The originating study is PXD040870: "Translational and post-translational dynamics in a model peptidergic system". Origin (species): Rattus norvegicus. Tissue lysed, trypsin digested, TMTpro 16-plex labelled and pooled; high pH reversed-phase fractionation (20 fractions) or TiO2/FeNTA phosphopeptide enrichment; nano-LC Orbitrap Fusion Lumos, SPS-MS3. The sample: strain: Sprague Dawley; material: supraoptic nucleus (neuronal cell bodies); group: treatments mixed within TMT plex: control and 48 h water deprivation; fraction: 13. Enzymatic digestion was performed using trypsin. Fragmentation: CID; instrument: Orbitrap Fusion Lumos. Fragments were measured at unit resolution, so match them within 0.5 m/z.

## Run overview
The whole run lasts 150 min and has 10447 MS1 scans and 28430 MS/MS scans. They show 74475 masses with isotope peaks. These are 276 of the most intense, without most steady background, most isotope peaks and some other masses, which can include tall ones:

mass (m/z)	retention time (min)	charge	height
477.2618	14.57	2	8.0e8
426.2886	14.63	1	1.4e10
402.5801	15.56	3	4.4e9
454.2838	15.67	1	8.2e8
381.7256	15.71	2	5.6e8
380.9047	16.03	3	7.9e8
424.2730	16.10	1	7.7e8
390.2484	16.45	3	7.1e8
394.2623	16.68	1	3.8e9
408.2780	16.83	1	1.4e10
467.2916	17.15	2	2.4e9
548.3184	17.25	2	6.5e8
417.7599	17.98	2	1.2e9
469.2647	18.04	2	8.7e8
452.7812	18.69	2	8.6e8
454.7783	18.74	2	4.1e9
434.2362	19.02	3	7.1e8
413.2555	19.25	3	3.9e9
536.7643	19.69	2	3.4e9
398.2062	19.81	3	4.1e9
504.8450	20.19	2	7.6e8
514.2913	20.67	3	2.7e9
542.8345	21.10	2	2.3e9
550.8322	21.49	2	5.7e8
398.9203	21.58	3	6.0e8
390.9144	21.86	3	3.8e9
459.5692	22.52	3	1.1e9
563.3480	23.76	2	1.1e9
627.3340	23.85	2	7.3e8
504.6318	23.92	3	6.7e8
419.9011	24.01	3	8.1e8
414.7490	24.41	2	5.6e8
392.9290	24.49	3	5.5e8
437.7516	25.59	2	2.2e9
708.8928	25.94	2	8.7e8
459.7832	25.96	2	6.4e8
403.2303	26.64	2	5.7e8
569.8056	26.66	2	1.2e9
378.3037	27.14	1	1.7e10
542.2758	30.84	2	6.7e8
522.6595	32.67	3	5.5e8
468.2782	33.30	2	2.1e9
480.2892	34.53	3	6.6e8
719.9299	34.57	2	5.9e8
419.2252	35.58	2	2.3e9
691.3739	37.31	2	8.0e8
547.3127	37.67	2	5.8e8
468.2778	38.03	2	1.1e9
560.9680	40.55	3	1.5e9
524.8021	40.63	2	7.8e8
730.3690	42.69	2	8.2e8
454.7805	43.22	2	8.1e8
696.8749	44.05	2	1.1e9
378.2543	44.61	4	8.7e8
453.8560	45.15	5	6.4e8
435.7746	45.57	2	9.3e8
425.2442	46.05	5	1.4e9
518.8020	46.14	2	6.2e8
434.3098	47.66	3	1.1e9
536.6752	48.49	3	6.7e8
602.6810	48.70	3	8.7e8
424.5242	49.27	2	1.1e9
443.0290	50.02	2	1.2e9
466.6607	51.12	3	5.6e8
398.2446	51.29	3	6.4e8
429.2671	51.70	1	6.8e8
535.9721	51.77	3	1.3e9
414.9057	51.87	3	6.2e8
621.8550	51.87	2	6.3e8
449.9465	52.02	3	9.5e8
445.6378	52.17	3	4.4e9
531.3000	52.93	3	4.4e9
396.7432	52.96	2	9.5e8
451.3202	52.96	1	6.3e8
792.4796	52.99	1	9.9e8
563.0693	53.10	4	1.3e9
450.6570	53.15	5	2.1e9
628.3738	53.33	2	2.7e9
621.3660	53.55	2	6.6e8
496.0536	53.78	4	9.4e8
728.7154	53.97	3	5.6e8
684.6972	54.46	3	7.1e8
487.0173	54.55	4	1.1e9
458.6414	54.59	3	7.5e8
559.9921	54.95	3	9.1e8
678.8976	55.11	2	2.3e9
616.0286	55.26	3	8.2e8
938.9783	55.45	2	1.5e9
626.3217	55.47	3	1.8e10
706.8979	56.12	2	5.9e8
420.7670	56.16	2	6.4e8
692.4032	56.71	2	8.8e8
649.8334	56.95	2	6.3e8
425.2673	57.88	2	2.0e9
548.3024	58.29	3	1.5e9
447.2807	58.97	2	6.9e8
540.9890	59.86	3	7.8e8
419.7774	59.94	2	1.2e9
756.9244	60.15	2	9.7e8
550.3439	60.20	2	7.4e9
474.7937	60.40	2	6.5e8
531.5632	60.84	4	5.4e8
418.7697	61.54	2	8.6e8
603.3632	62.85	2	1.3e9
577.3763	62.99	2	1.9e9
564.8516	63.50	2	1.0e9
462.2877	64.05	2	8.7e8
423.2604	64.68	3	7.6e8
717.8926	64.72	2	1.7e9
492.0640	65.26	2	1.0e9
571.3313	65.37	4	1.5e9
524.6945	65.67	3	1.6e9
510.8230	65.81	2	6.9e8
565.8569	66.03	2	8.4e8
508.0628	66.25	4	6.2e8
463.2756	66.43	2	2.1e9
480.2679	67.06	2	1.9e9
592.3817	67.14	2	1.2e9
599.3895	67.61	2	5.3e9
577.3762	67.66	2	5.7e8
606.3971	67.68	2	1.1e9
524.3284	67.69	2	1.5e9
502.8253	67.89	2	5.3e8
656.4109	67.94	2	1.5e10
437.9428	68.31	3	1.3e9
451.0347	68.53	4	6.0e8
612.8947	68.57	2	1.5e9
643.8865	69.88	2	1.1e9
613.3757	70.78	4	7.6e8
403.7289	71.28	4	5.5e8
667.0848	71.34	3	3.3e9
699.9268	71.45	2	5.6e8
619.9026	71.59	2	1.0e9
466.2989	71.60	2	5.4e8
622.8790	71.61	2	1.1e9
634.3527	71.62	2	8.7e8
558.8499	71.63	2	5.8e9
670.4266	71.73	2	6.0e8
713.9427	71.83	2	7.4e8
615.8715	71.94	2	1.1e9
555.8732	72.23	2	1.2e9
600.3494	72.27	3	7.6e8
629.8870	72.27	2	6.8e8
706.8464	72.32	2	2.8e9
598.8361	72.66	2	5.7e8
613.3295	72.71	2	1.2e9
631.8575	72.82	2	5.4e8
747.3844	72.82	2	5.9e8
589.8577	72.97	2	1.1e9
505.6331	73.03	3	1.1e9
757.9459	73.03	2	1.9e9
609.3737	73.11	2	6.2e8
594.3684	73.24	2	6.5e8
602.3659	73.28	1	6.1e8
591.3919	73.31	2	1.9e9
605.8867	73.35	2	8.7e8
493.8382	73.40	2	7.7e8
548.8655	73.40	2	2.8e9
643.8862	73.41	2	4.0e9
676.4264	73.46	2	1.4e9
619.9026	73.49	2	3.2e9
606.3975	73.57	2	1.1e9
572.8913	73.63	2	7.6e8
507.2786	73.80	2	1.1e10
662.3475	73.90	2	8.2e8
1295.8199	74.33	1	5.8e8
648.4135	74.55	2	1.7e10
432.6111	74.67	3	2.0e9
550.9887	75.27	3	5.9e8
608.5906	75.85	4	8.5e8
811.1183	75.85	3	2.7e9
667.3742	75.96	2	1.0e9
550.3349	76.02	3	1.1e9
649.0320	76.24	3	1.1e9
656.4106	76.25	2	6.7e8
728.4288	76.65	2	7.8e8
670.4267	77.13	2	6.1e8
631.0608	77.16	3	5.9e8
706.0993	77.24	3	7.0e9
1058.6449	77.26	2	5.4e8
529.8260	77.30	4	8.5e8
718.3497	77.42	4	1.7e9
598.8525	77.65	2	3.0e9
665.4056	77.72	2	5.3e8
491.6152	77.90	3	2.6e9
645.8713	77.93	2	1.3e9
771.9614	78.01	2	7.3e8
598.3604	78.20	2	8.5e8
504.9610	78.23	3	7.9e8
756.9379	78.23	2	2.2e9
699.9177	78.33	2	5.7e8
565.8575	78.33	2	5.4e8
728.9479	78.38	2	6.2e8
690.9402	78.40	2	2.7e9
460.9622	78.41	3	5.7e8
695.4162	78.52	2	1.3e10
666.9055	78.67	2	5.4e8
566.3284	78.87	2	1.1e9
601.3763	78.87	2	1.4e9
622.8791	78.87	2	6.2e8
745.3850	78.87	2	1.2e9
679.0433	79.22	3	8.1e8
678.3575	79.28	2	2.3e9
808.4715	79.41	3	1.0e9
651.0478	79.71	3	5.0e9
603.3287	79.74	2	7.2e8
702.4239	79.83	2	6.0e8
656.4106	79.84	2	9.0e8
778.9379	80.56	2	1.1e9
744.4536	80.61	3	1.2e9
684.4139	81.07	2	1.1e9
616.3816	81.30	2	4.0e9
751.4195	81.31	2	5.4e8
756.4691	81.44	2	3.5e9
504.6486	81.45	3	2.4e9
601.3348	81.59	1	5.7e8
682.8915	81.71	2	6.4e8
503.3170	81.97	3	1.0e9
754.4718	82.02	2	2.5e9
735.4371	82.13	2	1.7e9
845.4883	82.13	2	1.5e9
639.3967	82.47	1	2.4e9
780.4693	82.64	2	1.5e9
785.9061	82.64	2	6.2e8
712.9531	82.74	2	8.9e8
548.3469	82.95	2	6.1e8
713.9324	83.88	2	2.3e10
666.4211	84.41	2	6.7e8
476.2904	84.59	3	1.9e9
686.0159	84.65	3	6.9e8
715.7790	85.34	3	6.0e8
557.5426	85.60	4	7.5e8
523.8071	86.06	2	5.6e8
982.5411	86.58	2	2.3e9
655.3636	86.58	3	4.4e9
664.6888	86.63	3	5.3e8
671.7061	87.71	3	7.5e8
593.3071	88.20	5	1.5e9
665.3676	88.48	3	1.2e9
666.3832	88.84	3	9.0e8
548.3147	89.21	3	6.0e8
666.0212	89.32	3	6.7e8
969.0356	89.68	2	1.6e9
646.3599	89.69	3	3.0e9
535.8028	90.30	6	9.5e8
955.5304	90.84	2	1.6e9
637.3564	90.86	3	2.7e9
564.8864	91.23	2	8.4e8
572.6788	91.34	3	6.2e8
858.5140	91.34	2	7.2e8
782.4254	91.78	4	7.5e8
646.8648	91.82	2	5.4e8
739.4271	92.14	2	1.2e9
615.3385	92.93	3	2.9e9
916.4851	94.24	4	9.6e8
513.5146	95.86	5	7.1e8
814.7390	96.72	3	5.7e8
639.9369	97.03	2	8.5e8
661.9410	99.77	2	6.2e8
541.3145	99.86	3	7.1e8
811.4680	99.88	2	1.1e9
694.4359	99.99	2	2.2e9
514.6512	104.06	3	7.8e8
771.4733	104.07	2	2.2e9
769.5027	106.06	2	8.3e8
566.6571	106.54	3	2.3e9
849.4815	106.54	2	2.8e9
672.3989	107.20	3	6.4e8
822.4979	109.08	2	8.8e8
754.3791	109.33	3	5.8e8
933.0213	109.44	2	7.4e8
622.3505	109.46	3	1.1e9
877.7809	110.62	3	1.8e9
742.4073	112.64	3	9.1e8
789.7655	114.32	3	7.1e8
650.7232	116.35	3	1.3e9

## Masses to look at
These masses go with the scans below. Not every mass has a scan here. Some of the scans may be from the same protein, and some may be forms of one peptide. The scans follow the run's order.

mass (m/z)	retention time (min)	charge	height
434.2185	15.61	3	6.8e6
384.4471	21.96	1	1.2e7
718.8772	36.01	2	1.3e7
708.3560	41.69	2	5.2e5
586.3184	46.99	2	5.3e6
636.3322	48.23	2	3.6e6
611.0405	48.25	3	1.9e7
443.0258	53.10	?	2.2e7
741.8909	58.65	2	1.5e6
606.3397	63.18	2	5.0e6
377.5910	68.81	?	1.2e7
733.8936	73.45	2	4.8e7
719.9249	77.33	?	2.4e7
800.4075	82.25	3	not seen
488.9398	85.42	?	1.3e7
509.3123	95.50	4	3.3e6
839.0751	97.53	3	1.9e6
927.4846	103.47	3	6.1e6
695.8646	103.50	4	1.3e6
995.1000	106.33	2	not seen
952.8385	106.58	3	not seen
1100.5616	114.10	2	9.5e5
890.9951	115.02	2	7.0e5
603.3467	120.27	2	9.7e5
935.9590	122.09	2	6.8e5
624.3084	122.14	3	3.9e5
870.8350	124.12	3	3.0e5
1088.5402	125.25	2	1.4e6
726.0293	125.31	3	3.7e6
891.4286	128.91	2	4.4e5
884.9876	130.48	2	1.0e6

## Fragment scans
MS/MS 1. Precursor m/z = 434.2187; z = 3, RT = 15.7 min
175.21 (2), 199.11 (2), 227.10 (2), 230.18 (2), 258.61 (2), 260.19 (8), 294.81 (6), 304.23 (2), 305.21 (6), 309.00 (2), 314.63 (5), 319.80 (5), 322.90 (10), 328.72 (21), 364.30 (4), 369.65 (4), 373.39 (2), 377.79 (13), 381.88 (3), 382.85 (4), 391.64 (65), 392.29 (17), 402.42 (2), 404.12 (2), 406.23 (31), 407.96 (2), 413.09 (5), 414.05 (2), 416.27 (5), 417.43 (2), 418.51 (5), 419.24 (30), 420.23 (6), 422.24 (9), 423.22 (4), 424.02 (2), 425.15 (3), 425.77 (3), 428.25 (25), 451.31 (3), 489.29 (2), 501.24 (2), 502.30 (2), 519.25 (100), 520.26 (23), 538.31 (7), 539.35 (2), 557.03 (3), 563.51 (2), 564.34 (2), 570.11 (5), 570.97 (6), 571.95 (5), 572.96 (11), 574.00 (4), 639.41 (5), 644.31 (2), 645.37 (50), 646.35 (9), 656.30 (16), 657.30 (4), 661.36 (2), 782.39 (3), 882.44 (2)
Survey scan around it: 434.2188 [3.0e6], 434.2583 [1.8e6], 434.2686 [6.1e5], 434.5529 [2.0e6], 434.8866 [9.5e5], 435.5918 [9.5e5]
Ion assignments: y3 +SC(cam)R at 422.24; y4 +P at 519.25; y4++ at 260.19; y5 +H at 656.30; y5++ at 328.72; y7 +PE at 882.44; b1 +(tmtpro)-N at 419.24; b3 +PE at 645.37; b4 +H at 782.39; b4++ at 391.64; precursor-H2O+++ at 428.25; b1 M+1 at 420.23; y4 M+1 at 520.26; b3 M+1 at 646.35; y5 M+1 at 657.30
Interpretation: (tmtpro)-NPEHPSC(cam)R
Estimated confidence: fairly confident
Source protein: ADP-ribosyl cyclase/cyclic ADP-ribose hydrolase 1 (Cd38, Q64244)

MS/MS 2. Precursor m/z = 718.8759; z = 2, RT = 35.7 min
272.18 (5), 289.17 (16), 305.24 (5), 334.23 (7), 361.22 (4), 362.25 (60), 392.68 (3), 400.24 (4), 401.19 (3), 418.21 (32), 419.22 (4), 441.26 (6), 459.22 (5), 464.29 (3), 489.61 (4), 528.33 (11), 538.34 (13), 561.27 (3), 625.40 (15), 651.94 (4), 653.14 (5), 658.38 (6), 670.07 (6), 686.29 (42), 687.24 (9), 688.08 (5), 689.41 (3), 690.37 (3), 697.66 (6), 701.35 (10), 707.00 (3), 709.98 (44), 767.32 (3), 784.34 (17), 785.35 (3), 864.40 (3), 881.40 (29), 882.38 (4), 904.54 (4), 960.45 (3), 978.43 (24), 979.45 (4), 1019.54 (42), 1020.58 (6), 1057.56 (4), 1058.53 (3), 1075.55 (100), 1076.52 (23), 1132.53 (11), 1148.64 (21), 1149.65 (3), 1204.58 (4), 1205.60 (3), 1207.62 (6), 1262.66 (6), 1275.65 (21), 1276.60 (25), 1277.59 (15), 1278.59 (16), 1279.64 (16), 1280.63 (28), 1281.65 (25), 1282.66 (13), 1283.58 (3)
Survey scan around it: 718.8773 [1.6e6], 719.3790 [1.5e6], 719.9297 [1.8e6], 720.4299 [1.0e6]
Ion assignments: y2 +NR at 289.17; y3 +E at 418.21; y7 at 784.34; y7++ at 392.68; y8 +P at 881.40; y9 +P at 978.43; y10 +P at 1075.55; b1 +(tmtpro)-G at 362.25; b2 +P at 459.22; b7 at 904.54; b8 +D at 1019.54; b9 +E at 1148.64; b10 +N at 1262.66; y2-NH3 at 272.18; y3-H2O at 400.24; y7-NH3 at 767.32; y8-NH3 at 864.40; y9-H2O at 960.45; y10-H2O at 1057.56; b3-H2O at 538.34; a1 at 334.23; a3 at 528.33; a4 at 625.40; precursor-H2O++ at 709.98; y3 M+1 at 419.22; y7 M+1 at 785.35; y8 M+1 at 882.38; y9 M+1 at 979.45; b8 M+1 at 1020.58; y10 M+1 at 1076.52; b9 M+1 at 1149.65
Interpretation: (tmtpro)-GPPPPPGDENR
Estimated confidence: confident
Source protein: Splicing factor 3b, subunit 2 (Predicted), isoform CRA_a (Sf3b2, A6HZ38)

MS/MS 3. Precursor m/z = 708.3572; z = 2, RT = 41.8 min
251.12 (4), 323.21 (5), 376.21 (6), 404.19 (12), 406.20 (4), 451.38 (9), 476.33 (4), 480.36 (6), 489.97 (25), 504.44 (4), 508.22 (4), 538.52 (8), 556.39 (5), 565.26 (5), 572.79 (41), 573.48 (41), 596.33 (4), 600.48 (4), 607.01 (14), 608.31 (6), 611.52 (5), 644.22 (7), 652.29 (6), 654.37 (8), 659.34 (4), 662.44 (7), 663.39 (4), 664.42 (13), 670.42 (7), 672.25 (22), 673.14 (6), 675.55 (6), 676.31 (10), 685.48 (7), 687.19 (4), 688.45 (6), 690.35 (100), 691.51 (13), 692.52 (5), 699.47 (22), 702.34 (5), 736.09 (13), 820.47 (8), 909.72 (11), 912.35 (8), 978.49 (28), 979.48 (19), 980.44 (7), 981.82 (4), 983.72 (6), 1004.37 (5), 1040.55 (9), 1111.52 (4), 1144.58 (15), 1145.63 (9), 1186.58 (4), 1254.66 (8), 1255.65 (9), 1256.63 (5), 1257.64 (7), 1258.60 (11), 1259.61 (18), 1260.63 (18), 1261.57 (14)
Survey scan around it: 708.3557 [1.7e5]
Ion assignments: y6 at 596.33; y9 +C(cam)GV at 912.35; y11 +GA at 1040.55; b1 +(tmtpro)-A at 376.21; b3 +GA at 504.44; b4 +C(cam) at 664.42; b6 +GV at 820.47; a3 at 476.33; precursor-H2O++ at 699.47
Interpretation: (tmtpro)-AGAC(cam)GVGGYGSR
Estimated confidence: tentative
Source protein: Keratin, type II cytoskeletal 5 (KRT5, P13647, Homo sapiens) (or a close relative), a common contaminant, if the peptide is right

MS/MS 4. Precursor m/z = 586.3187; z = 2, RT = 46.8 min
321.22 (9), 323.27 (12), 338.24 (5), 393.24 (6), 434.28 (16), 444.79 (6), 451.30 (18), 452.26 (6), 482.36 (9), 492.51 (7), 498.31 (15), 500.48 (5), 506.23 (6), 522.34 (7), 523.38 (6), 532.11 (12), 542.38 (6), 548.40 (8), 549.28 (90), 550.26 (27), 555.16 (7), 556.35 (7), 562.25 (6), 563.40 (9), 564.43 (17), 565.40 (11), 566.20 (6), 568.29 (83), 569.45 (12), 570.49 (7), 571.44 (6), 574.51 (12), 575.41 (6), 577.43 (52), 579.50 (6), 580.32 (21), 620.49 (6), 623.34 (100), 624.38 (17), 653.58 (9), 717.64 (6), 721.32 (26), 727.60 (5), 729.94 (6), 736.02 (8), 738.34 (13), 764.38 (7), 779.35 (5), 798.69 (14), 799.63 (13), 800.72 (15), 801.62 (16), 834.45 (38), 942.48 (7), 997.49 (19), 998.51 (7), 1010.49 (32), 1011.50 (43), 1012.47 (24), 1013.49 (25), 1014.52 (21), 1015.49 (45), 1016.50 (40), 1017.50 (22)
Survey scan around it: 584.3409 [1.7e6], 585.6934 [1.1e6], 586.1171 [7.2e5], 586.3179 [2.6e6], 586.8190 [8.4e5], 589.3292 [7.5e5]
Ion assignments: y2 +YR at 338.24; y3 +I at 451.30; y4 +A at 522.34; y5 +T at 623.34; y6 +D at 738.34; b1 +(tmtpro)-E at 434.28; b2 +D at 549.28; b4 +TA at 721.32; b5 +I at 834.45; b6 +Y at 997.49; y2-NH3 at 321.22; precursor-H2O++ at 577.43; y3 M+1 at 452.26; b2 M+1 at 550.26; y5 M+1 at 624.38; b6 M+1 at 998.51
Interpretation: (tmtpro)-EDTAIYR
Estimated confidence: confident
Source protein: FIG4 phosphoinositide 5-phosphatase (Fig4, A6KTC8)

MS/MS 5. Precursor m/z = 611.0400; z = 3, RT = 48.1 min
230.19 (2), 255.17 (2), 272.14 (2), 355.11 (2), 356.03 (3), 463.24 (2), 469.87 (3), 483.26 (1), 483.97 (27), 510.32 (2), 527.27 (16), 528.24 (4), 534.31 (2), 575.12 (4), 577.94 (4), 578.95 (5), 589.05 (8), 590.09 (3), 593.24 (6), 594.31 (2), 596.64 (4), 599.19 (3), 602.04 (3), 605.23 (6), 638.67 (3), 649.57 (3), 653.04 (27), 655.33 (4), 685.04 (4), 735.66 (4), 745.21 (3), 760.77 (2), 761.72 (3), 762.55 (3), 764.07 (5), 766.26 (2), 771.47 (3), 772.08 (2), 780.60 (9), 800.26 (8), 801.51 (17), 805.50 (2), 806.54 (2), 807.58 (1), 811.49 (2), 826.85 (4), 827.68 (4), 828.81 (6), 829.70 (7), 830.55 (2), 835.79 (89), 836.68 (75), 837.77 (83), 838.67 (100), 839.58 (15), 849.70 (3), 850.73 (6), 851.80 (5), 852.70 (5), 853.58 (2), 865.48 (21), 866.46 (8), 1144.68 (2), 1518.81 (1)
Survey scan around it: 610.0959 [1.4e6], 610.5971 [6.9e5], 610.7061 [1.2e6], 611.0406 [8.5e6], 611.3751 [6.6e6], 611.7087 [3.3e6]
Ion assignments: y2 +PR at 272.14; y5 +PSA at 527.27; y6 +Q at 655.33; y8 +PL at 865.48; y9++ +K(tmtpro) at 649.57; y10++ +A at 685.04; y11++ +T at 735.66; b2 +(tmtpro)-GT at 463.24; b3 +A at 534.31; b4++ +K(tmtpro) at 483.97; b6++ +PL at 589.05; b7++ +Q at 653.04; b9++ +PS at 745.21; b10++ +A at 780.60; y5-NH3 at 510.32; b10-H2O++ at 771.47; precursor-H2O+++ at 605.23; y5 M+1 at 528.24; y8 M+1 at 866.46
Interpretation: (tmtpro)-GTAK(tmtpro)PLQPSAPR
Estimated confidence: confident
Source protein: Major vault protein (Mvp, Q62667)

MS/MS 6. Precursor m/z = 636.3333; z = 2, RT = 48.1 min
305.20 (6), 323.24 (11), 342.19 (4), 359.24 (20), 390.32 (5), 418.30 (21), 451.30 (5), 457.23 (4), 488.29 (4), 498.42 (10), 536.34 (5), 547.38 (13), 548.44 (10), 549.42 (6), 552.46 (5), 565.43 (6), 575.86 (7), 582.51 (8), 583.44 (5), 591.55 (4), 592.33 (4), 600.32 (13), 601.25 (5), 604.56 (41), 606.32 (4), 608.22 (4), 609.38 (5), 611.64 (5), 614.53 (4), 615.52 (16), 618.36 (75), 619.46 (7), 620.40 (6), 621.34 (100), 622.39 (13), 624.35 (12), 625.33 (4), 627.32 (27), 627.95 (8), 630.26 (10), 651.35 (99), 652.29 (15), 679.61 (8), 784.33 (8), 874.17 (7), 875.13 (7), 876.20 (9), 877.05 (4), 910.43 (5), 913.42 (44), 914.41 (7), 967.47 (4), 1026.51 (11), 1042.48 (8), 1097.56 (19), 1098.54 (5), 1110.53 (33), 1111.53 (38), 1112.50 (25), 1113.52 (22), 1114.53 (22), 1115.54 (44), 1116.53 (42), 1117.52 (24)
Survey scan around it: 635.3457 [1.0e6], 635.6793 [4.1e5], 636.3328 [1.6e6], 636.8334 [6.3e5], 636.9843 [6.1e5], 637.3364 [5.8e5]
Ion assignments: y3 +LAR at 359.24; y5 +YE at 651.35; y8 +GSD at 910.43; b4 at 621.34; b5 +Y at 784.33; b6 +E at 913.42; b7 +L at 1026.51; b8 +A at 1097.56; y3-NH3 at 342.19; y7-H2O++ at 418.30; precursor-H2O++ at 627.32; b4 M+1 at 622.39; y5 M+1 at 652.29; b6 M+1 at 914.41; b8 M+1 at 1098.54
Interpretation: (tmtpro)-GGSDYELAR
Estimated confidence: confident
Source protein: 1-phosphatidylinositol 3-phosphate 5-kinase (Pikfyve, A0A8I5YBG1)

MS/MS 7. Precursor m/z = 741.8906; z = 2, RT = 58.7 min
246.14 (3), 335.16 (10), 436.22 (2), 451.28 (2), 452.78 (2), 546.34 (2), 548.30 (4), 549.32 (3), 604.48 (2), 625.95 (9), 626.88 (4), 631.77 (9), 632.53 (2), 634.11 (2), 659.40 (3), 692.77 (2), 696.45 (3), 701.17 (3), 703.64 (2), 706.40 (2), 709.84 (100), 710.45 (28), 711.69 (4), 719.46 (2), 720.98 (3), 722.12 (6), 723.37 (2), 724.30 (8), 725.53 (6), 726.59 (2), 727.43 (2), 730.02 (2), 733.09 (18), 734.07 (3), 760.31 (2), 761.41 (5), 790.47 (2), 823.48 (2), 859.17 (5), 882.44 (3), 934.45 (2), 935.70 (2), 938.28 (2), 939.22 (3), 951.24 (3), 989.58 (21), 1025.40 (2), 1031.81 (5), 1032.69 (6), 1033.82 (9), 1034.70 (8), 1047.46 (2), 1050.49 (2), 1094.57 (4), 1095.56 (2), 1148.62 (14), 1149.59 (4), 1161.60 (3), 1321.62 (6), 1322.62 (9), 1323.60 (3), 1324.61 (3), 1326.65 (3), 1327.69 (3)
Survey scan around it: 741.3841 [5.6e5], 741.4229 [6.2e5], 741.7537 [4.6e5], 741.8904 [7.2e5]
Ion assignments: y3 +EM(ox)R at 451.28; b2 +(tmtpro)-QL at 546.34; b3 +I at 659.40; b4 +M at 790.47; b7 +QNE at 1161.60; y4-NH3 at 548.30; precursor-H2O++ at 733.09
Interpretation: (tmtpro)-QLIMQNEM(ox)R
Estimated confidence: fairly confident
Source protein: Plasminogen receptor (KT) (Plgrkt, D4ACN8)

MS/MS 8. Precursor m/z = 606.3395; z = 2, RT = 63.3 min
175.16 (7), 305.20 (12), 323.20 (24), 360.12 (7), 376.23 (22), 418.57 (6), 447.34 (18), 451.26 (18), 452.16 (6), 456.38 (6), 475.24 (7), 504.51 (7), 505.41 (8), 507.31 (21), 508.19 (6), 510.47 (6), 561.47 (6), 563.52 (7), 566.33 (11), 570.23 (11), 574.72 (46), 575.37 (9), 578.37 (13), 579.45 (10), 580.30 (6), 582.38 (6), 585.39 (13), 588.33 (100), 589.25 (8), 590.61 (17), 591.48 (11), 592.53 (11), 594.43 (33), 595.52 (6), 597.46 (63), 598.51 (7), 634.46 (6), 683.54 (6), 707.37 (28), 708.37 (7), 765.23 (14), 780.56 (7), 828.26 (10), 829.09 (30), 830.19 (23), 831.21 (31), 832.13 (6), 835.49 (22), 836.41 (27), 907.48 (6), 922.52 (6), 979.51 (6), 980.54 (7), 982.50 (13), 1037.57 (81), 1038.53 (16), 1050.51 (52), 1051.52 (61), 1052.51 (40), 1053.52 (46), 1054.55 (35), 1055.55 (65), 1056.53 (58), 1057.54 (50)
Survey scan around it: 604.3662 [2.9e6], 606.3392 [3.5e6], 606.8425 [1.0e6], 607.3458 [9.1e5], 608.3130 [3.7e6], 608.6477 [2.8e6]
Ion assignments: y1 +R at 175.16; y4 +QSD at 505.41; y6 +FL at 765.23; y7 +A at 836.41; b1 +(tmtpro)-A at 376.23; b2 +A at 447.34; b3 +F at 594.43; b4 +L at 707.37; b5 +Q at 835.49; b6 +S at 922.52; b7 +D at 1037.57; y3-NH3 at 360.12; a3 at 566.33; precursor-H2O++ at 597.46; b3 M+1 at 595.52; b4 M+1 at 708.37; b7 M+1 at 1038.53
Interpretation: (tmtpro)-AAFLQSDR
Estimated confidence: confident
Source protein: Glutathione S-transferase Mu 5 (Gstm5, Q9Z1B2)

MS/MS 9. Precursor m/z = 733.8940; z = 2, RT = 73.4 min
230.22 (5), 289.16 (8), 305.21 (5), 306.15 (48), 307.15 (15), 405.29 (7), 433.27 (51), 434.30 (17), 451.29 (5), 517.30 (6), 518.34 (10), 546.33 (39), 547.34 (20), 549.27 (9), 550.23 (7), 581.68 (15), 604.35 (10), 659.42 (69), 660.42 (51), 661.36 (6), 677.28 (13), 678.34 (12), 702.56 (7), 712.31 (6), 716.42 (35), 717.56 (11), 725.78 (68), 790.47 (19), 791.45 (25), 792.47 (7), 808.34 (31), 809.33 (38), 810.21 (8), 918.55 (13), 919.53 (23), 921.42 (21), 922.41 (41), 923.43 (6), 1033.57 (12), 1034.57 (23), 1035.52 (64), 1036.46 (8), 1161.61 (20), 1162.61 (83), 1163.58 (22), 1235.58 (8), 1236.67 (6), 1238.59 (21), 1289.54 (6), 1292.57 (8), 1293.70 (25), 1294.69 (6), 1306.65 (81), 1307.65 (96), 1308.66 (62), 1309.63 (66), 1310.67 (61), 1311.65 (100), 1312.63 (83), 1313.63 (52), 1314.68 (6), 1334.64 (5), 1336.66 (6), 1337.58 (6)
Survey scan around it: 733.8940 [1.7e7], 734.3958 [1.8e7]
Relative to scan 7, the neutral mass is about 15.99 Da lighter. Recurring here: that scan's b2, b3, b4 and b7.
Ion assignments: y2 +MR at 306.15; y4 +NE at 549.27; y5 +Q at 677.28; y6 +M at 808.34; y7 +I at 921.42; y8 +L at 1034.57; b1 +(tmtpro)-Q at 433.27; b2 +L at 546.33; b3 +I at 659.42; b4 +M at 790.47; b5 +Q at 918.55; b7 +NE at 1161.61; b8 +M at 1292.57; y2-NH3 at 289.16; a1 at 405.29; a2 at 518.34; b1 M+1 at 434.30
Interpretation: (tmtpro)-QLIMQNEMR
Estimated confidence: confident
Source protein: Plasminogen receptor (KT) (Plgrkt, D4ACN8)

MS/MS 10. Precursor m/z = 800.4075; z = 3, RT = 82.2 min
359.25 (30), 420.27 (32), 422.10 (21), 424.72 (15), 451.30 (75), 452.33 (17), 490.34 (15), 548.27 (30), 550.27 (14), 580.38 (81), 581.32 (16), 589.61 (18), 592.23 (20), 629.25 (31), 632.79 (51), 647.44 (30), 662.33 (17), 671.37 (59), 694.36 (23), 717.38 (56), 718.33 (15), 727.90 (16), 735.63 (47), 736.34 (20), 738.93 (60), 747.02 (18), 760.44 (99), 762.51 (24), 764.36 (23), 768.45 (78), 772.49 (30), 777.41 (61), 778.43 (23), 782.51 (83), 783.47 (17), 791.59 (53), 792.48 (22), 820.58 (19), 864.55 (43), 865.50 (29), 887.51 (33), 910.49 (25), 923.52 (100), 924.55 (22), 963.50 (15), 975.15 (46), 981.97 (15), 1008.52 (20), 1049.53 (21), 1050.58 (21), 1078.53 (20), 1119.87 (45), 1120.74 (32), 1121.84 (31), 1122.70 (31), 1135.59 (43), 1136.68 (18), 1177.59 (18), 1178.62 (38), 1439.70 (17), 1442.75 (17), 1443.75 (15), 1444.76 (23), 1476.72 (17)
Ion assignments: y1 +K(tmtpro) at 451.30; y2 +E at 580.38; y3 +H at 717.38; y3++ at 359.25; y4++ +M at 424.72; y5 +D at 963.50; y6 +D at 1078.53; y7 +V at 1177.59; y7++ at 589.61; y8++ +S at 632.79; y10 +PD at 1476.72; y10++ at 738.93; y11++ +Y at 820.58; b1 +(tmtpro)-D at 420.27; b2 +Q at 548.27; b3 +V at 647.44; b4 +I at 760.44; b5 +Y at 923.52; b7 +PD at 1135.59; b13++ at 910.49; b14++ +E at 975.15; y1 M+1 at 452.33; y2 M+1 at 581.32; y3 M+1 at 718.33; b5 M+1 at 924.55; b7 M+1 at 1136.68
Interpretation: (tmtpro)-DQVIYPDSVDDMHEK(tmtpro)
Estimated confidence: confident
Source protein: ATP-binding cassette sub-family D member 2 (Abcd2, Q9QY44)

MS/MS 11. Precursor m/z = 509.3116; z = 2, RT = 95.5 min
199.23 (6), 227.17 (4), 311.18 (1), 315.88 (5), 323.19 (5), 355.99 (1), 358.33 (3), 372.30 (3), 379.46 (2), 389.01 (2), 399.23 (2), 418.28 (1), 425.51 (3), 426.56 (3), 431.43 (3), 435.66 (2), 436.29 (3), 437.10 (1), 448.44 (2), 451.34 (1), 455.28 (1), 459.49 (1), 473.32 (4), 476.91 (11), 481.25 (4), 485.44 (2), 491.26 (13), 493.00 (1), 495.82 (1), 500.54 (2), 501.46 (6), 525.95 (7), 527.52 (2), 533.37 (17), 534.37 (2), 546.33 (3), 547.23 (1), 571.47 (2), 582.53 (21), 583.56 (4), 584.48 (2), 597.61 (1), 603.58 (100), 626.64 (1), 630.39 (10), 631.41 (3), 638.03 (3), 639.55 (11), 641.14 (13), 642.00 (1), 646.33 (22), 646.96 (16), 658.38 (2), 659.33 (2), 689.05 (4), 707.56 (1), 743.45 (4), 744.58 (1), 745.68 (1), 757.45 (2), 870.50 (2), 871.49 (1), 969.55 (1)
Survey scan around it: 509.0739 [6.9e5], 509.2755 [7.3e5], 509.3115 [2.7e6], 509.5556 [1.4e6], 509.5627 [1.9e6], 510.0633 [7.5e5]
Ion assignments: none made
Interpretation: none found

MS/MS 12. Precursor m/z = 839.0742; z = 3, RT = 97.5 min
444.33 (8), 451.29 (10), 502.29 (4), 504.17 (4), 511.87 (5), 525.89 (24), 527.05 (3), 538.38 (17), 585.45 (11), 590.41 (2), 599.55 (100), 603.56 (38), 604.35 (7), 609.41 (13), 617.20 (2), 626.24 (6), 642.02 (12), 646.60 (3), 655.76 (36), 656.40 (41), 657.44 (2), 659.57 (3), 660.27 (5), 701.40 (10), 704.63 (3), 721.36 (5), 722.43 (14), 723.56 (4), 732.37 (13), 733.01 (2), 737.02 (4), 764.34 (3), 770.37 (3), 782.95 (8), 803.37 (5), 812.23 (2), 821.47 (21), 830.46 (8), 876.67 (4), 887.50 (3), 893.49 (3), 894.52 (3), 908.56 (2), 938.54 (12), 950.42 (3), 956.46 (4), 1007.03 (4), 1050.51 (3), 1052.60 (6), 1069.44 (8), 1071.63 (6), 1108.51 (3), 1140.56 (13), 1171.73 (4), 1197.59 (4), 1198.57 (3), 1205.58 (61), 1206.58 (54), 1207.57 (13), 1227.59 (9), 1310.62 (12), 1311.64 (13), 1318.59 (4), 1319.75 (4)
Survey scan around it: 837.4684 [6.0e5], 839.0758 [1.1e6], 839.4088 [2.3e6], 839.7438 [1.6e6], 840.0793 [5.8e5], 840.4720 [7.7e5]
Ion assignments: y4 at 504.17; y5 +L at 617.20; y6 +F at 764.34; y7 +E at 893.49; y9 +SQ at 1108.51; y10 +P at 1205.58; y10++ at 603.56; y11 +I at 1318.59; b6 at 887.50; b7 +Y at 1050.51; b7++ at 525.89; b8 +F at 1197.59; b8++ at 599.55; b9 +I at 1310.62; b9++ at 655.76; b8 M+1 at 1198.57; y10 M+1 at 1206.58
Interpretation: (tmtpro)-HGASDDYFIPSQEFLEAER
Estimated confidence: confident
Source protein: SPARC-like protein 1 (Sparcl1, P24054)

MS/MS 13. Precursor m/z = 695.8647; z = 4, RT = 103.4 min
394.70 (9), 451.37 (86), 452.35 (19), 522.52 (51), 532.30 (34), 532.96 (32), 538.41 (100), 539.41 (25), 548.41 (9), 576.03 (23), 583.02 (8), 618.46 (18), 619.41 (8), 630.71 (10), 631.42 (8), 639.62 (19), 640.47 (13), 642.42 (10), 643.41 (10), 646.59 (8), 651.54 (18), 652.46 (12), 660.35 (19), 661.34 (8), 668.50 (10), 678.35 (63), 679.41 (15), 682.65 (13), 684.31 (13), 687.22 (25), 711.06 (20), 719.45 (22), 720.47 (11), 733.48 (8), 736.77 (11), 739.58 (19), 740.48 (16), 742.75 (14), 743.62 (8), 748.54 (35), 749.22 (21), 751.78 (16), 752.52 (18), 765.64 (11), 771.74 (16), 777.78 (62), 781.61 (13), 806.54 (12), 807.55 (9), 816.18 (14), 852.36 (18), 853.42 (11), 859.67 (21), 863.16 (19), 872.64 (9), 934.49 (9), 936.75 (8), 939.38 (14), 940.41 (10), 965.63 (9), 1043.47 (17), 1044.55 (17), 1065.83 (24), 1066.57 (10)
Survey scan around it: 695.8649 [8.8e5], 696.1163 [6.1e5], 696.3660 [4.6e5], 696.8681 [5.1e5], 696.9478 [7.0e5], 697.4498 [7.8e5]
Ion assignments: y1 +K(tmtpro) at 451.37; y2 +S at 538.41; y3 +L at 651.54; y11++ at 816.18; y12++ +S at 859.67; b3 +(tmtpro)-AEI at 618.46; b4 +T at 719.45; b5 +S at 806.54; b6 +Q at 934.49; b7++ +E at 532.30; b14++ at 936.75; b16++ +EE at 1065.83; y1 M+1 at 452.35; y2 M+1 at 539.41; b3 M+1 at 619.41; b4 M+1 at 720.47
Interpretation: (tmtpro)-AEITSQESQISTYEEELSK(tmtpro)
Estimated confidence: confident
Source protein: Epidermal growth factor receptor pathway substrate 15 (Eps15, A0A8I5YC99)

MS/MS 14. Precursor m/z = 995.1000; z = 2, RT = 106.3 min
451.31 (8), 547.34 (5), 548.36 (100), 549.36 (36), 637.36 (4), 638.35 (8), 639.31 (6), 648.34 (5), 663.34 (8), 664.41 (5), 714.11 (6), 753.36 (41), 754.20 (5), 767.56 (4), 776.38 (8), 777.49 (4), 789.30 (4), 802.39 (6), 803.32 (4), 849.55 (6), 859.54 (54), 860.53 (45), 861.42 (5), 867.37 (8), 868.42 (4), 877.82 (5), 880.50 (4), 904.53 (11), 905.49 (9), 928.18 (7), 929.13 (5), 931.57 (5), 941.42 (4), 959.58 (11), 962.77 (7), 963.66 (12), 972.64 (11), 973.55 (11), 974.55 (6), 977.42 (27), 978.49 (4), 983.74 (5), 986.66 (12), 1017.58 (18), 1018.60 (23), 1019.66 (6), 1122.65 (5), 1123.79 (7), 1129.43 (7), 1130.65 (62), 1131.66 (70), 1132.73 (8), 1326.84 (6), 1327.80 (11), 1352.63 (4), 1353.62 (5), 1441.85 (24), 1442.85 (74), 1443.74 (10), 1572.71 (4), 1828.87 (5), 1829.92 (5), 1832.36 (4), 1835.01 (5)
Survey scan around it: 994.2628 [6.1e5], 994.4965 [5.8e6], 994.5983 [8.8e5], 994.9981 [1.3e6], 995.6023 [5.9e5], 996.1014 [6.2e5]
Ion assignments: y1 +K(tmtpro) at 451.31; y2 +P at 548.36; y3 +D at 663.34; y5 +PV at 859.54; y6 +L at 972.64; b3 +(tmtpro)-ETL at 648.34; b4 +Q at 776.38; b5 +Q at 904.53; b6 +L at 1017.58; b7 +L at 1130.65; b9 +PV at 1326.84; b10 +D at 1441.85; y2 M+1 at 549.36; b4 M+1 at 777.49
Interpretation: (tmtpro)-ETLQQLLPVDPK(tmtpro)
Estimated confidence: confident
Source protein: Trans-Golgi network integral membrane protein TGN38 (Ttgn1, P19814)

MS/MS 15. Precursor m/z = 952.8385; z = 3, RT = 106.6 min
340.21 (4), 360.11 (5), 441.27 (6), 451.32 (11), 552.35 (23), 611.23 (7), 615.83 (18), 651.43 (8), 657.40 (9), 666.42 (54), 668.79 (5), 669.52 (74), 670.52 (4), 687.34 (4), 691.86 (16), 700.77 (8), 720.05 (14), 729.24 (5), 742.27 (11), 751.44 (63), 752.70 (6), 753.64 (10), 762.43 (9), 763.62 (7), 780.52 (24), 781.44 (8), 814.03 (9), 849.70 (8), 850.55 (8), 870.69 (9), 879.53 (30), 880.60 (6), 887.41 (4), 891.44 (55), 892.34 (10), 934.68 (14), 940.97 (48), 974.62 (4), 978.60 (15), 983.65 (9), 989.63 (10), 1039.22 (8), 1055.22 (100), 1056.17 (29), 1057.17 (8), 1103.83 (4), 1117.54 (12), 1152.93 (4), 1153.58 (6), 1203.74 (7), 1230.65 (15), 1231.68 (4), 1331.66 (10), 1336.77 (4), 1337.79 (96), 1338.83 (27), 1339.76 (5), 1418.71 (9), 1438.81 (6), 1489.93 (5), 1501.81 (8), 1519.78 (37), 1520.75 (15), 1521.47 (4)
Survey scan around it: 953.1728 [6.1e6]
Ion assignments: y1 +K(tmtpro) at 451.32; y2 +T at 552.35; y3 +V at 651.43; y4 +E at 780.52; y5 +V at 879.53; y6 +V at 978.60; y9 +PN(deam)F at 1337.79; y9++ at 669.52; y10 +T at 1438.81; y10++ at 720.05; y12++ +TS at 814.03; y13++ +L at 870.69; y15++ +PE at 983.65; b4 at 762.43; b5 +E at 891.44; b7 +PE at 1117.54; b8 +L at 1230.65; b8++ at 615.83; b9 +T at 1331.66; b9++ at 666.42; b10 +S at 1418.71; b11 +T at 1519.78; b15++ at 989.63; b19++ at 1203.74; y15-H2O++ at 974.62; b10-H2O++ at 700.77; b11-H2O at 1501.81; b11-H2O++ at 751.44; b16++ or y16-H2O++ at 1039.22; y4 M+1 at 781.44; y5 M+1 at 880.60; b5 M+1 at 892.34; b8 M+1 at 1231.68; y9 M+1 at 1338.83; b11 M+1 at 1520.75
Interpretation: (tmtpro)-AEEQEPELTSTPN(deam)FVVEVTK(tmtpro)
Estimated confidence: fairly confident
Source protein: Complement component 1 Q subcomponent-binding protein, mitochondrial (C1qbp, O35796)

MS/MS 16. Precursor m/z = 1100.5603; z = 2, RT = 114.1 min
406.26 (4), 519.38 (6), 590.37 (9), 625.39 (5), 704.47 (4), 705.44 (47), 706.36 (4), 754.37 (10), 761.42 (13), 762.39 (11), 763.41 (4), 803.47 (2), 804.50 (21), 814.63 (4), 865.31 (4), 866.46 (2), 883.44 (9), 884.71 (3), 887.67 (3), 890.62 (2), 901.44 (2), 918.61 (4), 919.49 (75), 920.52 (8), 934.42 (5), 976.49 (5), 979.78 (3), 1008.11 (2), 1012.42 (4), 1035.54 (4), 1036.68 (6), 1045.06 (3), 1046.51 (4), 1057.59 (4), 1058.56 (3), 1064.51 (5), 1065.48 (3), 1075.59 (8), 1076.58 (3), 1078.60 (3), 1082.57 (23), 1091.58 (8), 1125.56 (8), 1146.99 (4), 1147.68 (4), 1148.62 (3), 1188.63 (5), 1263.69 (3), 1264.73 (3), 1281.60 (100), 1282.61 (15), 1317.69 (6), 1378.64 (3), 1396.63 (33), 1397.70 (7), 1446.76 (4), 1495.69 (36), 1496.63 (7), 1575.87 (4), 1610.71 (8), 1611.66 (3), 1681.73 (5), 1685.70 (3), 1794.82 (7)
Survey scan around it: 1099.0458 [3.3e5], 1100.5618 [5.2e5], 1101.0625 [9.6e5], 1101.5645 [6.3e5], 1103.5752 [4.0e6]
Ion assignments: y5 at 625.39; y6 +E at 754.37; y7 +E at 883.44; y8 +E at 1012.42; y9 +I at 1125.56; y11 +GV at 1281.60; y12 +N(deam) at 1396.63; y13 +V at 1495.69; y14 +D at 1610.71; y15 +A at 1681.73; y16 +L at 1794.82; b1 +(tmtpro)-T at 406.26; b2 +L at 519.38; b3 +A at 590.37; b4 +D at 705.44; b5 +V at 804.50; b6 +N(deam) at 919.49; b7 +G at 976.49; b8 +V at 1075.59; b9 +I at 1188.63; b10 +E at 1317.69; b11 +E at 1446.76; b12 +E at 1575.87; y7-H2O at 865.31; y11-H2O at 1263.69; y12-H2O at 1378.64; b6-H2O at 901.44; b8-H2O at 1057.59; precursor-H2O++ at 1091.58; b4 M+1 at 706.36; y7-H2O M+1 at 866.46; b6 M+1 at 920.52; b8 M+1 at 1076.58; y11-H2O M+1 at 1264.73; y11 M+1 at 1282.61; y12 M+1 at 1397.70; y13 M+1 at 1496.63; y14 M+1 at 1611.66
Interpretation: (tmtpro)-TLADVN(deam)GVIEEEFTMAR
Estimated confidence: confident
Source protein: Kinesin heavy chain isoform 5C (Kif5c, P56536)

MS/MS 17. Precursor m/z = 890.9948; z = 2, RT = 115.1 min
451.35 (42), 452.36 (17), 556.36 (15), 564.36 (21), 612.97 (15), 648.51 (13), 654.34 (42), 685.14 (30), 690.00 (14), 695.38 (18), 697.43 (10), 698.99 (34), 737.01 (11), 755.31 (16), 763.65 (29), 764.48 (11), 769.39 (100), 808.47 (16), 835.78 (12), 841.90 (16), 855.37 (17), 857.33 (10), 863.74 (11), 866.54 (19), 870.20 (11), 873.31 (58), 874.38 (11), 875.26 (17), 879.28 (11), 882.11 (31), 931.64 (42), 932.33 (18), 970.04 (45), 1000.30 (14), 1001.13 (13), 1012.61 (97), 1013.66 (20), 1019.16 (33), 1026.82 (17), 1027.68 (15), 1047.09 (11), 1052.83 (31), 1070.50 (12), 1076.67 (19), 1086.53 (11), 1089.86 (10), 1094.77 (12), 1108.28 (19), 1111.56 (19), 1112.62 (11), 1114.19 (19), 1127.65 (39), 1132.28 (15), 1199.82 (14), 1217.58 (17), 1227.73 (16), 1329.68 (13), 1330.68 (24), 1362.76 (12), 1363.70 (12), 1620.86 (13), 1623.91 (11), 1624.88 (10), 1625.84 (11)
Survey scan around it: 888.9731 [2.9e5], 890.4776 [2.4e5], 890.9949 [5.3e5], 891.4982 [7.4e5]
Ion assignments: y1 +K(tmtpro) at 451.35; y3 +MI at 695.38; y4 +L at 808.47; y6 +GF at 1012.61; y7 +N(deam) at 1127.65; y9 +SD at 1329.68; b3 +(tmtpro)-FSD at 654.34; b4 +N(deam) at 769.39; b7 +GFL at 1086.53; b8 +M at 1217.58; b9 +I at 1330.68; y2 or y7++ at 564.36; precursor-H2O++ at 882.11; y6 M+1 at 1013.66
Interpretation: (tmtpro)-FSDN(deam)GFLMIK(tmtpro)
Estimated confidence: confident
Source protein: Beta-mannosidase (Manba, Q4FZV0)

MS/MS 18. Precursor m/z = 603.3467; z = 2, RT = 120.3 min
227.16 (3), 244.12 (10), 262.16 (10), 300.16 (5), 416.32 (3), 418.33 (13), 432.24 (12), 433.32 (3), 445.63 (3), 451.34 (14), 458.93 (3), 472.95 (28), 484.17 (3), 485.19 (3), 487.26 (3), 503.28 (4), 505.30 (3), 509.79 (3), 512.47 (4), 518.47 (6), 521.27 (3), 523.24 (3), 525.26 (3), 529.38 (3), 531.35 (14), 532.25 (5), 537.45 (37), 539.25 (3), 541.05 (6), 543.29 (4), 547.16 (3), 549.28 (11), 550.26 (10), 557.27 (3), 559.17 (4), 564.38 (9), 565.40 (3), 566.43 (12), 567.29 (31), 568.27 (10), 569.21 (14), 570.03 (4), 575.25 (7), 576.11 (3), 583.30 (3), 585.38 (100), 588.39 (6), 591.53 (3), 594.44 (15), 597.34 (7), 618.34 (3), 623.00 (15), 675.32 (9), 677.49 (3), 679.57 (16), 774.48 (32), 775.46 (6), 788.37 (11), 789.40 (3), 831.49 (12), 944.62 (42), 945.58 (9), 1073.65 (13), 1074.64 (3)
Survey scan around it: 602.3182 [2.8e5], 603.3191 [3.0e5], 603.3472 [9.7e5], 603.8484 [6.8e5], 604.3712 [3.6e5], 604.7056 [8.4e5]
Ion assignments: y2 +EN at 262.16; y4 +GI at 432.24; y5 +W at 618.34; y6 +G at 675.32; y7 +L at 788.37; b1 +(tmtpro)-I at 418.33; b2 +L at 531.35; b3 +G at 588.39; b4 +W at 774.48; b5 +G at 831.49; b6 +I at 944.62; b7 +E at 1073.65; y2-H2O at 244.12; precursor-H2O++ at 594.44; y4 M+1 at 433.32; b2 M+1 at 532.25; b4 M+1 at 775.46; y7 M+1 at 789.40; b6 M+1 at 945.58; b7 M+1 at 1074.64
Interpretation: (tmtpro)-ILGWGIEN
Estimated confidence: confident
Source protein: Cathepsin B (Ctsb, P00787)

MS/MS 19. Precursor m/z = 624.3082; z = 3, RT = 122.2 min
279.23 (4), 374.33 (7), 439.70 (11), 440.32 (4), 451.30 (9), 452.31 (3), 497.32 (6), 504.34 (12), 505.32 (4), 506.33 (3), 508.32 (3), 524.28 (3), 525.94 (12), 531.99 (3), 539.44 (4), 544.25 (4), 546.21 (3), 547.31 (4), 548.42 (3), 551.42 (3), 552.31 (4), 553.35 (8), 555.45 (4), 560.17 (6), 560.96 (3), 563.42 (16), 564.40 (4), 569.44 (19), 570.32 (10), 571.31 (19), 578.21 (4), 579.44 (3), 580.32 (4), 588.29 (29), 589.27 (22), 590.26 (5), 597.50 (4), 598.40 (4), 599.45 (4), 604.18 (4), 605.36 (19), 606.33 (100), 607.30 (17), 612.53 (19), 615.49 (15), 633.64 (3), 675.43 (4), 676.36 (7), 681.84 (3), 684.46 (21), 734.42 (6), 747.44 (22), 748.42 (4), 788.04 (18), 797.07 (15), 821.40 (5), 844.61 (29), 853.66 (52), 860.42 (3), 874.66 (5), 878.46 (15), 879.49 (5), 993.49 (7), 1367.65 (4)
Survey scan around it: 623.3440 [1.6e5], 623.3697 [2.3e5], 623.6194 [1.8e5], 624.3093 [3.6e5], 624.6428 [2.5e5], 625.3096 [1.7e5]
Ion assignments: y2 +LF at 279.23; y4 +PQ at 504.34; y5 +T at 605.36; y6 +E at 734.42; y7 +S at 821.40; b2 +(tmtpro)-IE at 547.31; b3 +E at 676.36; b4 +A at 747.44; b7++ +MDG at 525.94; b8++ +S at 569.44; b10 +ET at 1367.65; b10++ at 684.46; b12++ +PQ at 797.07; b13++ +L at 853.66; y5-NH3 at 588.29; b10-H2O++ at 675.43; b12-H2O++ at 788.04; b13-H2O++ at 844.61; b5++ or y8++ at 439.70; y8 or b5 at 878.46; y4 M+1 at 505.32; b4 M+1 at 748.42
Interpretation: (tmtpro)-IEEAMDGSETPQLF
Estimated confidence: fairly confident
Source protein: Splicing factor 3b, subunit 2 (Predicted), isoform CRA_a (Sf3b2, A6HZ38)

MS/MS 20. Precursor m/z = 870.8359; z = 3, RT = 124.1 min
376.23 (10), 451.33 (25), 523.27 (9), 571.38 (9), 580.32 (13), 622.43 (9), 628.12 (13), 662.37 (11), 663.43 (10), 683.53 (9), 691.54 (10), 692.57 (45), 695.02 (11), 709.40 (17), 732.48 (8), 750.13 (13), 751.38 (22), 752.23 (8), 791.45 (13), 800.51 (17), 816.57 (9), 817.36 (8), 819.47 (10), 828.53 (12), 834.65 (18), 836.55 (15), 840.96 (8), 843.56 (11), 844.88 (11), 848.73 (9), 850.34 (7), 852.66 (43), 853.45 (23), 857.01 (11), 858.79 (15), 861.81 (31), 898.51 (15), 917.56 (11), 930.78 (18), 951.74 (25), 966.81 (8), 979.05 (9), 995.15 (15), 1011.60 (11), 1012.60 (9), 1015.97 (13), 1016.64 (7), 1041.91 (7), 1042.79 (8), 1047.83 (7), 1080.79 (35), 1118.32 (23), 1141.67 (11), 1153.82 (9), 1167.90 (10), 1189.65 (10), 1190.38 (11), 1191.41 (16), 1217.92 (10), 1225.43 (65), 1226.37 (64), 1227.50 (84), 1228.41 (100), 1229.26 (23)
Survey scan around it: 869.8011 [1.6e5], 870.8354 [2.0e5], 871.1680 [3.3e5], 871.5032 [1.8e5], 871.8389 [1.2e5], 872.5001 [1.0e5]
Ion assignments: y1 +K(tmtpro) at 451.33; y2 +E at 580.32; y3 +E at 709.40; y4 +K(tmtpro) at 1141.67; y4++ at 571.38; y5++ +I at 628.12; y6++ +E at 692.57; y7++ +D at 750.13; y8++ +T at 800.51; y9++ +L at 857.01; y10++ +F at 930.78; y11++ +E at 995.15; y13++ +FV at 1118.32; b1 +(tmtpro)-A at 376.23; b2 +F at 523.27; b3 +V at 622.43; b4 +E at 751.38; b5 +F at 898.51; b6 +L at 1011.60; b8 +TD at 1227.50; b11++ +EIK(tmtpro) at 951.74; b12++ +E at 1015.97; b13++ +E at 1080.79; b4 M+1 at 752.23; b6 M+1 at 1012.60
Interpretation: (tmtpro)-AFVEFLTDEIK(tmtpro)EEK(tmtpro)
Estimated confidence: confident
Source protein: Complement component 1 Q subcomponent-binding protein, mitochondrial (C1qbp, O35796)

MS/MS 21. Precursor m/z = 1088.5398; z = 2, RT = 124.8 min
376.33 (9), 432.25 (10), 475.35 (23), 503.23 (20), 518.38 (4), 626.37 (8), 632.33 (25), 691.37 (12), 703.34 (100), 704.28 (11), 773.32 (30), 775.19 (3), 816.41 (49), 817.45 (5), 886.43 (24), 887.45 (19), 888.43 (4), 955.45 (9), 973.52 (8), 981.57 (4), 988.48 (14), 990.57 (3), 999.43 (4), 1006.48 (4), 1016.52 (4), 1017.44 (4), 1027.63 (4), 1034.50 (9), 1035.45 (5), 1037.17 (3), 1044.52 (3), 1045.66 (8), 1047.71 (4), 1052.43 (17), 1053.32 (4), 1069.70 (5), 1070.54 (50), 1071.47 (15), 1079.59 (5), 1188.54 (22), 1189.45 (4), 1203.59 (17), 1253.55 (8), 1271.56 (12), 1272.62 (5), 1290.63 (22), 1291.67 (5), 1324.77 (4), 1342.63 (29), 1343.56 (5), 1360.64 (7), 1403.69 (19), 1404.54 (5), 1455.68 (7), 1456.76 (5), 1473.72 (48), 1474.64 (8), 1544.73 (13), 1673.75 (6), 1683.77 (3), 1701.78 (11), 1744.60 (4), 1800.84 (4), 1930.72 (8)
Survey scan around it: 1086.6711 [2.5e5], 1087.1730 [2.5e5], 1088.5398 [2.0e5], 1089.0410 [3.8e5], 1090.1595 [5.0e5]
Ion assignments: y3 +WAR at 432.25; y4 +A at 503.23; y5 +E at 632.33; y6 +A at 703.34; y7 +I at 816.41; y8 +A at 887.45; y9 +T at 988.48; y11 +NT at 1203.59; y12 +S at 1290.63; y13 +L at 1403.69; y15 +C(triox)M(ox) at 1701.78; y16 +V at 1800.84; b1 +(tmtpro)-A at 376.33; b2 +V at 475.35; b3 +C(triox) at 626.37; b4 +M(ox) at 773.32; b5 +L at 886.43; b6 +S at 973.52; b8 +NT at 1188.54; b10 +TA at 1360.64; b11 +I at 1473.72; b12 +A at 1544.73; b13 +E at 1673.75; y15-H2O at 1683.77; b6-H2O at 955.45; b7-NH3 at 1070.54; b9-H2O at 1271.56; b10-H2O at 1342.63; b11-H2O at 1455.68; precursor-H2O++ at 1079.59; y6 M+1 at 704.28; y7 M+1 at 817.45; y8 M+1 at 888.43; b7-NH3 M+1 at 1071.47; b8 M+1 at 1189.45; y12 M+1 at 1291.67; y13 M+1 at 1404.54; b11 M+1 at 1474.64
Interpretation: (tmtpro)-AVC(triox)M(ox)LSNTTAIAEAWAR
Estimated confidence: fairly confident
Source protein: Tubulin alpha-1A chain (Tuba1a, P68370) (or a close relative)

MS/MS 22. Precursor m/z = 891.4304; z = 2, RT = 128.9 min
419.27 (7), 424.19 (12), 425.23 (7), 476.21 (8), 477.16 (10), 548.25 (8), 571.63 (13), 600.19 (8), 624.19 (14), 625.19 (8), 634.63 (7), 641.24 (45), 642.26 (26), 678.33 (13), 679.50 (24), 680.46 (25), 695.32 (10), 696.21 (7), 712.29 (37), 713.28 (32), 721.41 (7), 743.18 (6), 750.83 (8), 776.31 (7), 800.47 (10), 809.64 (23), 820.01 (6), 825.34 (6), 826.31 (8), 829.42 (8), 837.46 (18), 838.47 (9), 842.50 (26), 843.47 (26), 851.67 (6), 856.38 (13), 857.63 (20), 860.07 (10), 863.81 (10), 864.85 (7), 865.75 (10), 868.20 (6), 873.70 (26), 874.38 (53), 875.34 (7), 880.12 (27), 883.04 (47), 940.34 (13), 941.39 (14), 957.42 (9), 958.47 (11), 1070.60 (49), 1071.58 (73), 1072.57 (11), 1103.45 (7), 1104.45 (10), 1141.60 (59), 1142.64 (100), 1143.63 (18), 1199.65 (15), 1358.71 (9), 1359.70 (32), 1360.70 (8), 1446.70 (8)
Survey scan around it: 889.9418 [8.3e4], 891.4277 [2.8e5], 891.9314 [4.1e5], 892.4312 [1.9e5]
Ion assignments: y4 at 424.19; y6 +GC(cam) at 641.24; y7 +A at 712.29; y8 +I at 825.34; y9 +D at 940.34; y10 +Y at 1103.45; b1 +(tmtpro)-N at 419.27; b3 +FL at 679.50; b4 +Y at 842.50; b5 +D at 957.42; b6 +I at 1070.60; b7 +A at 1141.60; b9 +GC(cam) at 1358.71; y6-NH3 at 624.19; b2-H2O at 548.25
Interpretation: (tmtpro)-NFLYDIAGC(cam)SGNF
Estimated confidence: confident
Source protein: GMP synthase [glutamine-hydrolyzing] (Gmps, Q4V7C6)

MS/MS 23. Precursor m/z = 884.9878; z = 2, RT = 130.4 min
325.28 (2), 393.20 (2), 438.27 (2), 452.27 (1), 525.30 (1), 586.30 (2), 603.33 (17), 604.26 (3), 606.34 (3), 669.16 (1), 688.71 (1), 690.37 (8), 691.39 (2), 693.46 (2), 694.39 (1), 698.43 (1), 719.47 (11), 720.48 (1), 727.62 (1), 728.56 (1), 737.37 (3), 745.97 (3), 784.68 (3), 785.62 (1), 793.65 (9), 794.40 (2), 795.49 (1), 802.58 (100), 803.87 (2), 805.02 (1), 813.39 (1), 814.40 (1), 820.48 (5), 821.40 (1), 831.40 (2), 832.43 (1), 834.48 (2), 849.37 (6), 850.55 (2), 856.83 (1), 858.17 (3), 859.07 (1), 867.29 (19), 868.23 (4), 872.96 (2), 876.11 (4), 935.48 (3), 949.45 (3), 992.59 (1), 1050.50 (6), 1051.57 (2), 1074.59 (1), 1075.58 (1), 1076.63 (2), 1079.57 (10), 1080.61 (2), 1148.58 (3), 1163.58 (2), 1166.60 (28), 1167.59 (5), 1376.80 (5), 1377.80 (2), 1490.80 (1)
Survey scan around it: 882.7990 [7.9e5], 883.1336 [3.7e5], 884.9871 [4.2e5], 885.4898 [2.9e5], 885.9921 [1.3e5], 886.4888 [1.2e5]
Ion assignments: y3 +NLF at 393.20; y5 +PI at 603.33; y6 +S at 690.37; y8 +GS at 834.48; y9 +D at 949.45; y10 +T at 1050.50; y11 +I at 1163.58; b3 +(tmtpro)-STL at 606.34; b4 +I at 719.47; b5 +T at 820.48; b6 +D at 935.48; b7 +G at 992.59; b8 +S at 1079.57; b9 +S at 1166.60; b11 +PI at 1376.80; b12 +N at 1490.80; y5-NH3 at 586.30; b5-H2O at 802.58; b9-H2O at 1148.58; precursor-H2O++ at 876.11; y5 M+1 at 604.26; y6 M+1 at 691.39; b4 M+1 at 720.48; b5 M+1 at 821.40; b8 M+1 at 1080.61; b9 M+1 at 1167.59
Interpretation: (tmtpro)-STLITDGSSPINLF
Estimated confidence: confident
Source protein: Major vault protein (Mvp, Q62667)

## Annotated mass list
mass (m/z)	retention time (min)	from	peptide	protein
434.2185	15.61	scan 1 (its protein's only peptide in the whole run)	(tmtpro)-NPEHPSC(cam)R	Cd38 (rests on one peptide)
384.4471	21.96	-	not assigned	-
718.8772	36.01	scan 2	(tmtpro)-GPPPPPGDENR	Sf3b2
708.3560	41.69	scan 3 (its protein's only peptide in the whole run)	(tmtpro)-AGAC(cam)GVGGYGSR (only a guess)	KRT5 of Homo sapiens (or a close relative), a contaminant, if the peptide is right (rests on one peptide)
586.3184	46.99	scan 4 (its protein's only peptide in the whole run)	(tmtpro)-EDTAIYR	Fig4 (rests on one peptide)
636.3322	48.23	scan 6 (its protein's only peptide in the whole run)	(tmtpro)-GGSDYELAR	Pikfyve (rests on one peptide)
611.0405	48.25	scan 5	(tmtpro)-GTAK(tmtpro)PLQPSAPR	Mvp
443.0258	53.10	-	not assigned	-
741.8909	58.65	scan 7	(tmtpro)-QLIMQNEM(ox)R	Plgrkt
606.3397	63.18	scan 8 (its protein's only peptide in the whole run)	(tmtpro)-AAFLQSDR	Gstm5 (rests on one peptide)
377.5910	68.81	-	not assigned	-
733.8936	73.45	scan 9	(tmtpro)-QLIMQNEMR	Plgrkt
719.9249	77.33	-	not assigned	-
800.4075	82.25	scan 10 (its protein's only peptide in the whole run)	(tmtpro)-DQVIYPDSVDDMHEK(tmtpro)	Abcd2 (rests on one peptide)
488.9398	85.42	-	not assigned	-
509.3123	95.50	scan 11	not assigned	-
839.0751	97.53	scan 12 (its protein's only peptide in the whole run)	(tmtpro)-HGASDDYFIPSQEFLEAER	Sparcl1 (rests on one peptide)
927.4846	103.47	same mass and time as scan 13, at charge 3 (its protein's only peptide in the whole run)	(tmtpro)-AEITSQESQISTYEEELSK(tmtpro)	Eps15 (rests on one peptide)
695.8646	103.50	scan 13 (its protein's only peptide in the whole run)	(tmtpro)-AEITSQESQISTYEEELSK(tmtpro)	Eps15 (rests on one peptide)
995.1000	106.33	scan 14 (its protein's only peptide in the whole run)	(tmtpro)-ETLQQLLPVDPK(tmtpro)	Ttgn1 (rests on one peptide)
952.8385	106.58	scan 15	(tmtpro)-AEEQEPELTSTPN(deam)FVVEVTK(tmtpro)	C1qbp
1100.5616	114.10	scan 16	(tmtpro)-TLADVN(deam)GVIEEEFTMAR	Kif5c
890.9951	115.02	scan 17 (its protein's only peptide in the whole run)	(tmtpro)-FSDN(deam)GFLMIK(tmtpro)	Manba (rests on one peptide)
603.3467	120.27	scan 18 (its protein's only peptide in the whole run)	(tmtpro)-ILGWGIEN	Ctsb (rests on one peptide)
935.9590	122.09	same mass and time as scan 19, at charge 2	(tmtpro)-IEEAMDGSETPQLF	Sf3b2
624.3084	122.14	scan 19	(tmtpro)-IEEAMDGSETPQLF	Sf3b2
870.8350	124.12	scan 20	(tmtpro)-AFVEFLTDEIK(tmtpro)EEK(tmtpro)	C1qbp
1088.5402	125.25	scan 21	(tmtpro)-AVC(triox)M(ox)LSNTTAIAEAWAR	Tuba1a (or a close relative)
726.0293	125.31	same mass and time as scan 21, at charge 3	(tmtpro)-AVC(triox)M(ox)LSNTTAIAEAWAR	Tuba1a (or a close relative)
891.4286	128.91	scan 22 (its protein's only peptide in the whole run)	(tmtpro)-NFLYDIAGC(cam)SGNF	Gmps (rests on one peptide)
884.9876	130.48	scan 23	(tmtpro)-STLITDGSSPINLF	Mvp

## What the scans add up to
- Scans 2 and 19: 2 peptides of Splicing factor 3b, subunit 2 (Predicted), isoform CRA_a (Sf3b2, A6HZ38). These scans cover residues 231-241 and 754-767 of its 878 residues.
- Scans 5 and 23: 2 peptides of Major vault protein (Mvp, Q62667). These scans cover residues 441-452 and 829-842 of its 861 residues.
- Scans 15 and 20: 2 peptides of Complement component 1 Q subcomponent-binding protein, mitochondrial (C1qbp, O35796). These scans cover residues 79-92 and 153-172 of its 279 residues.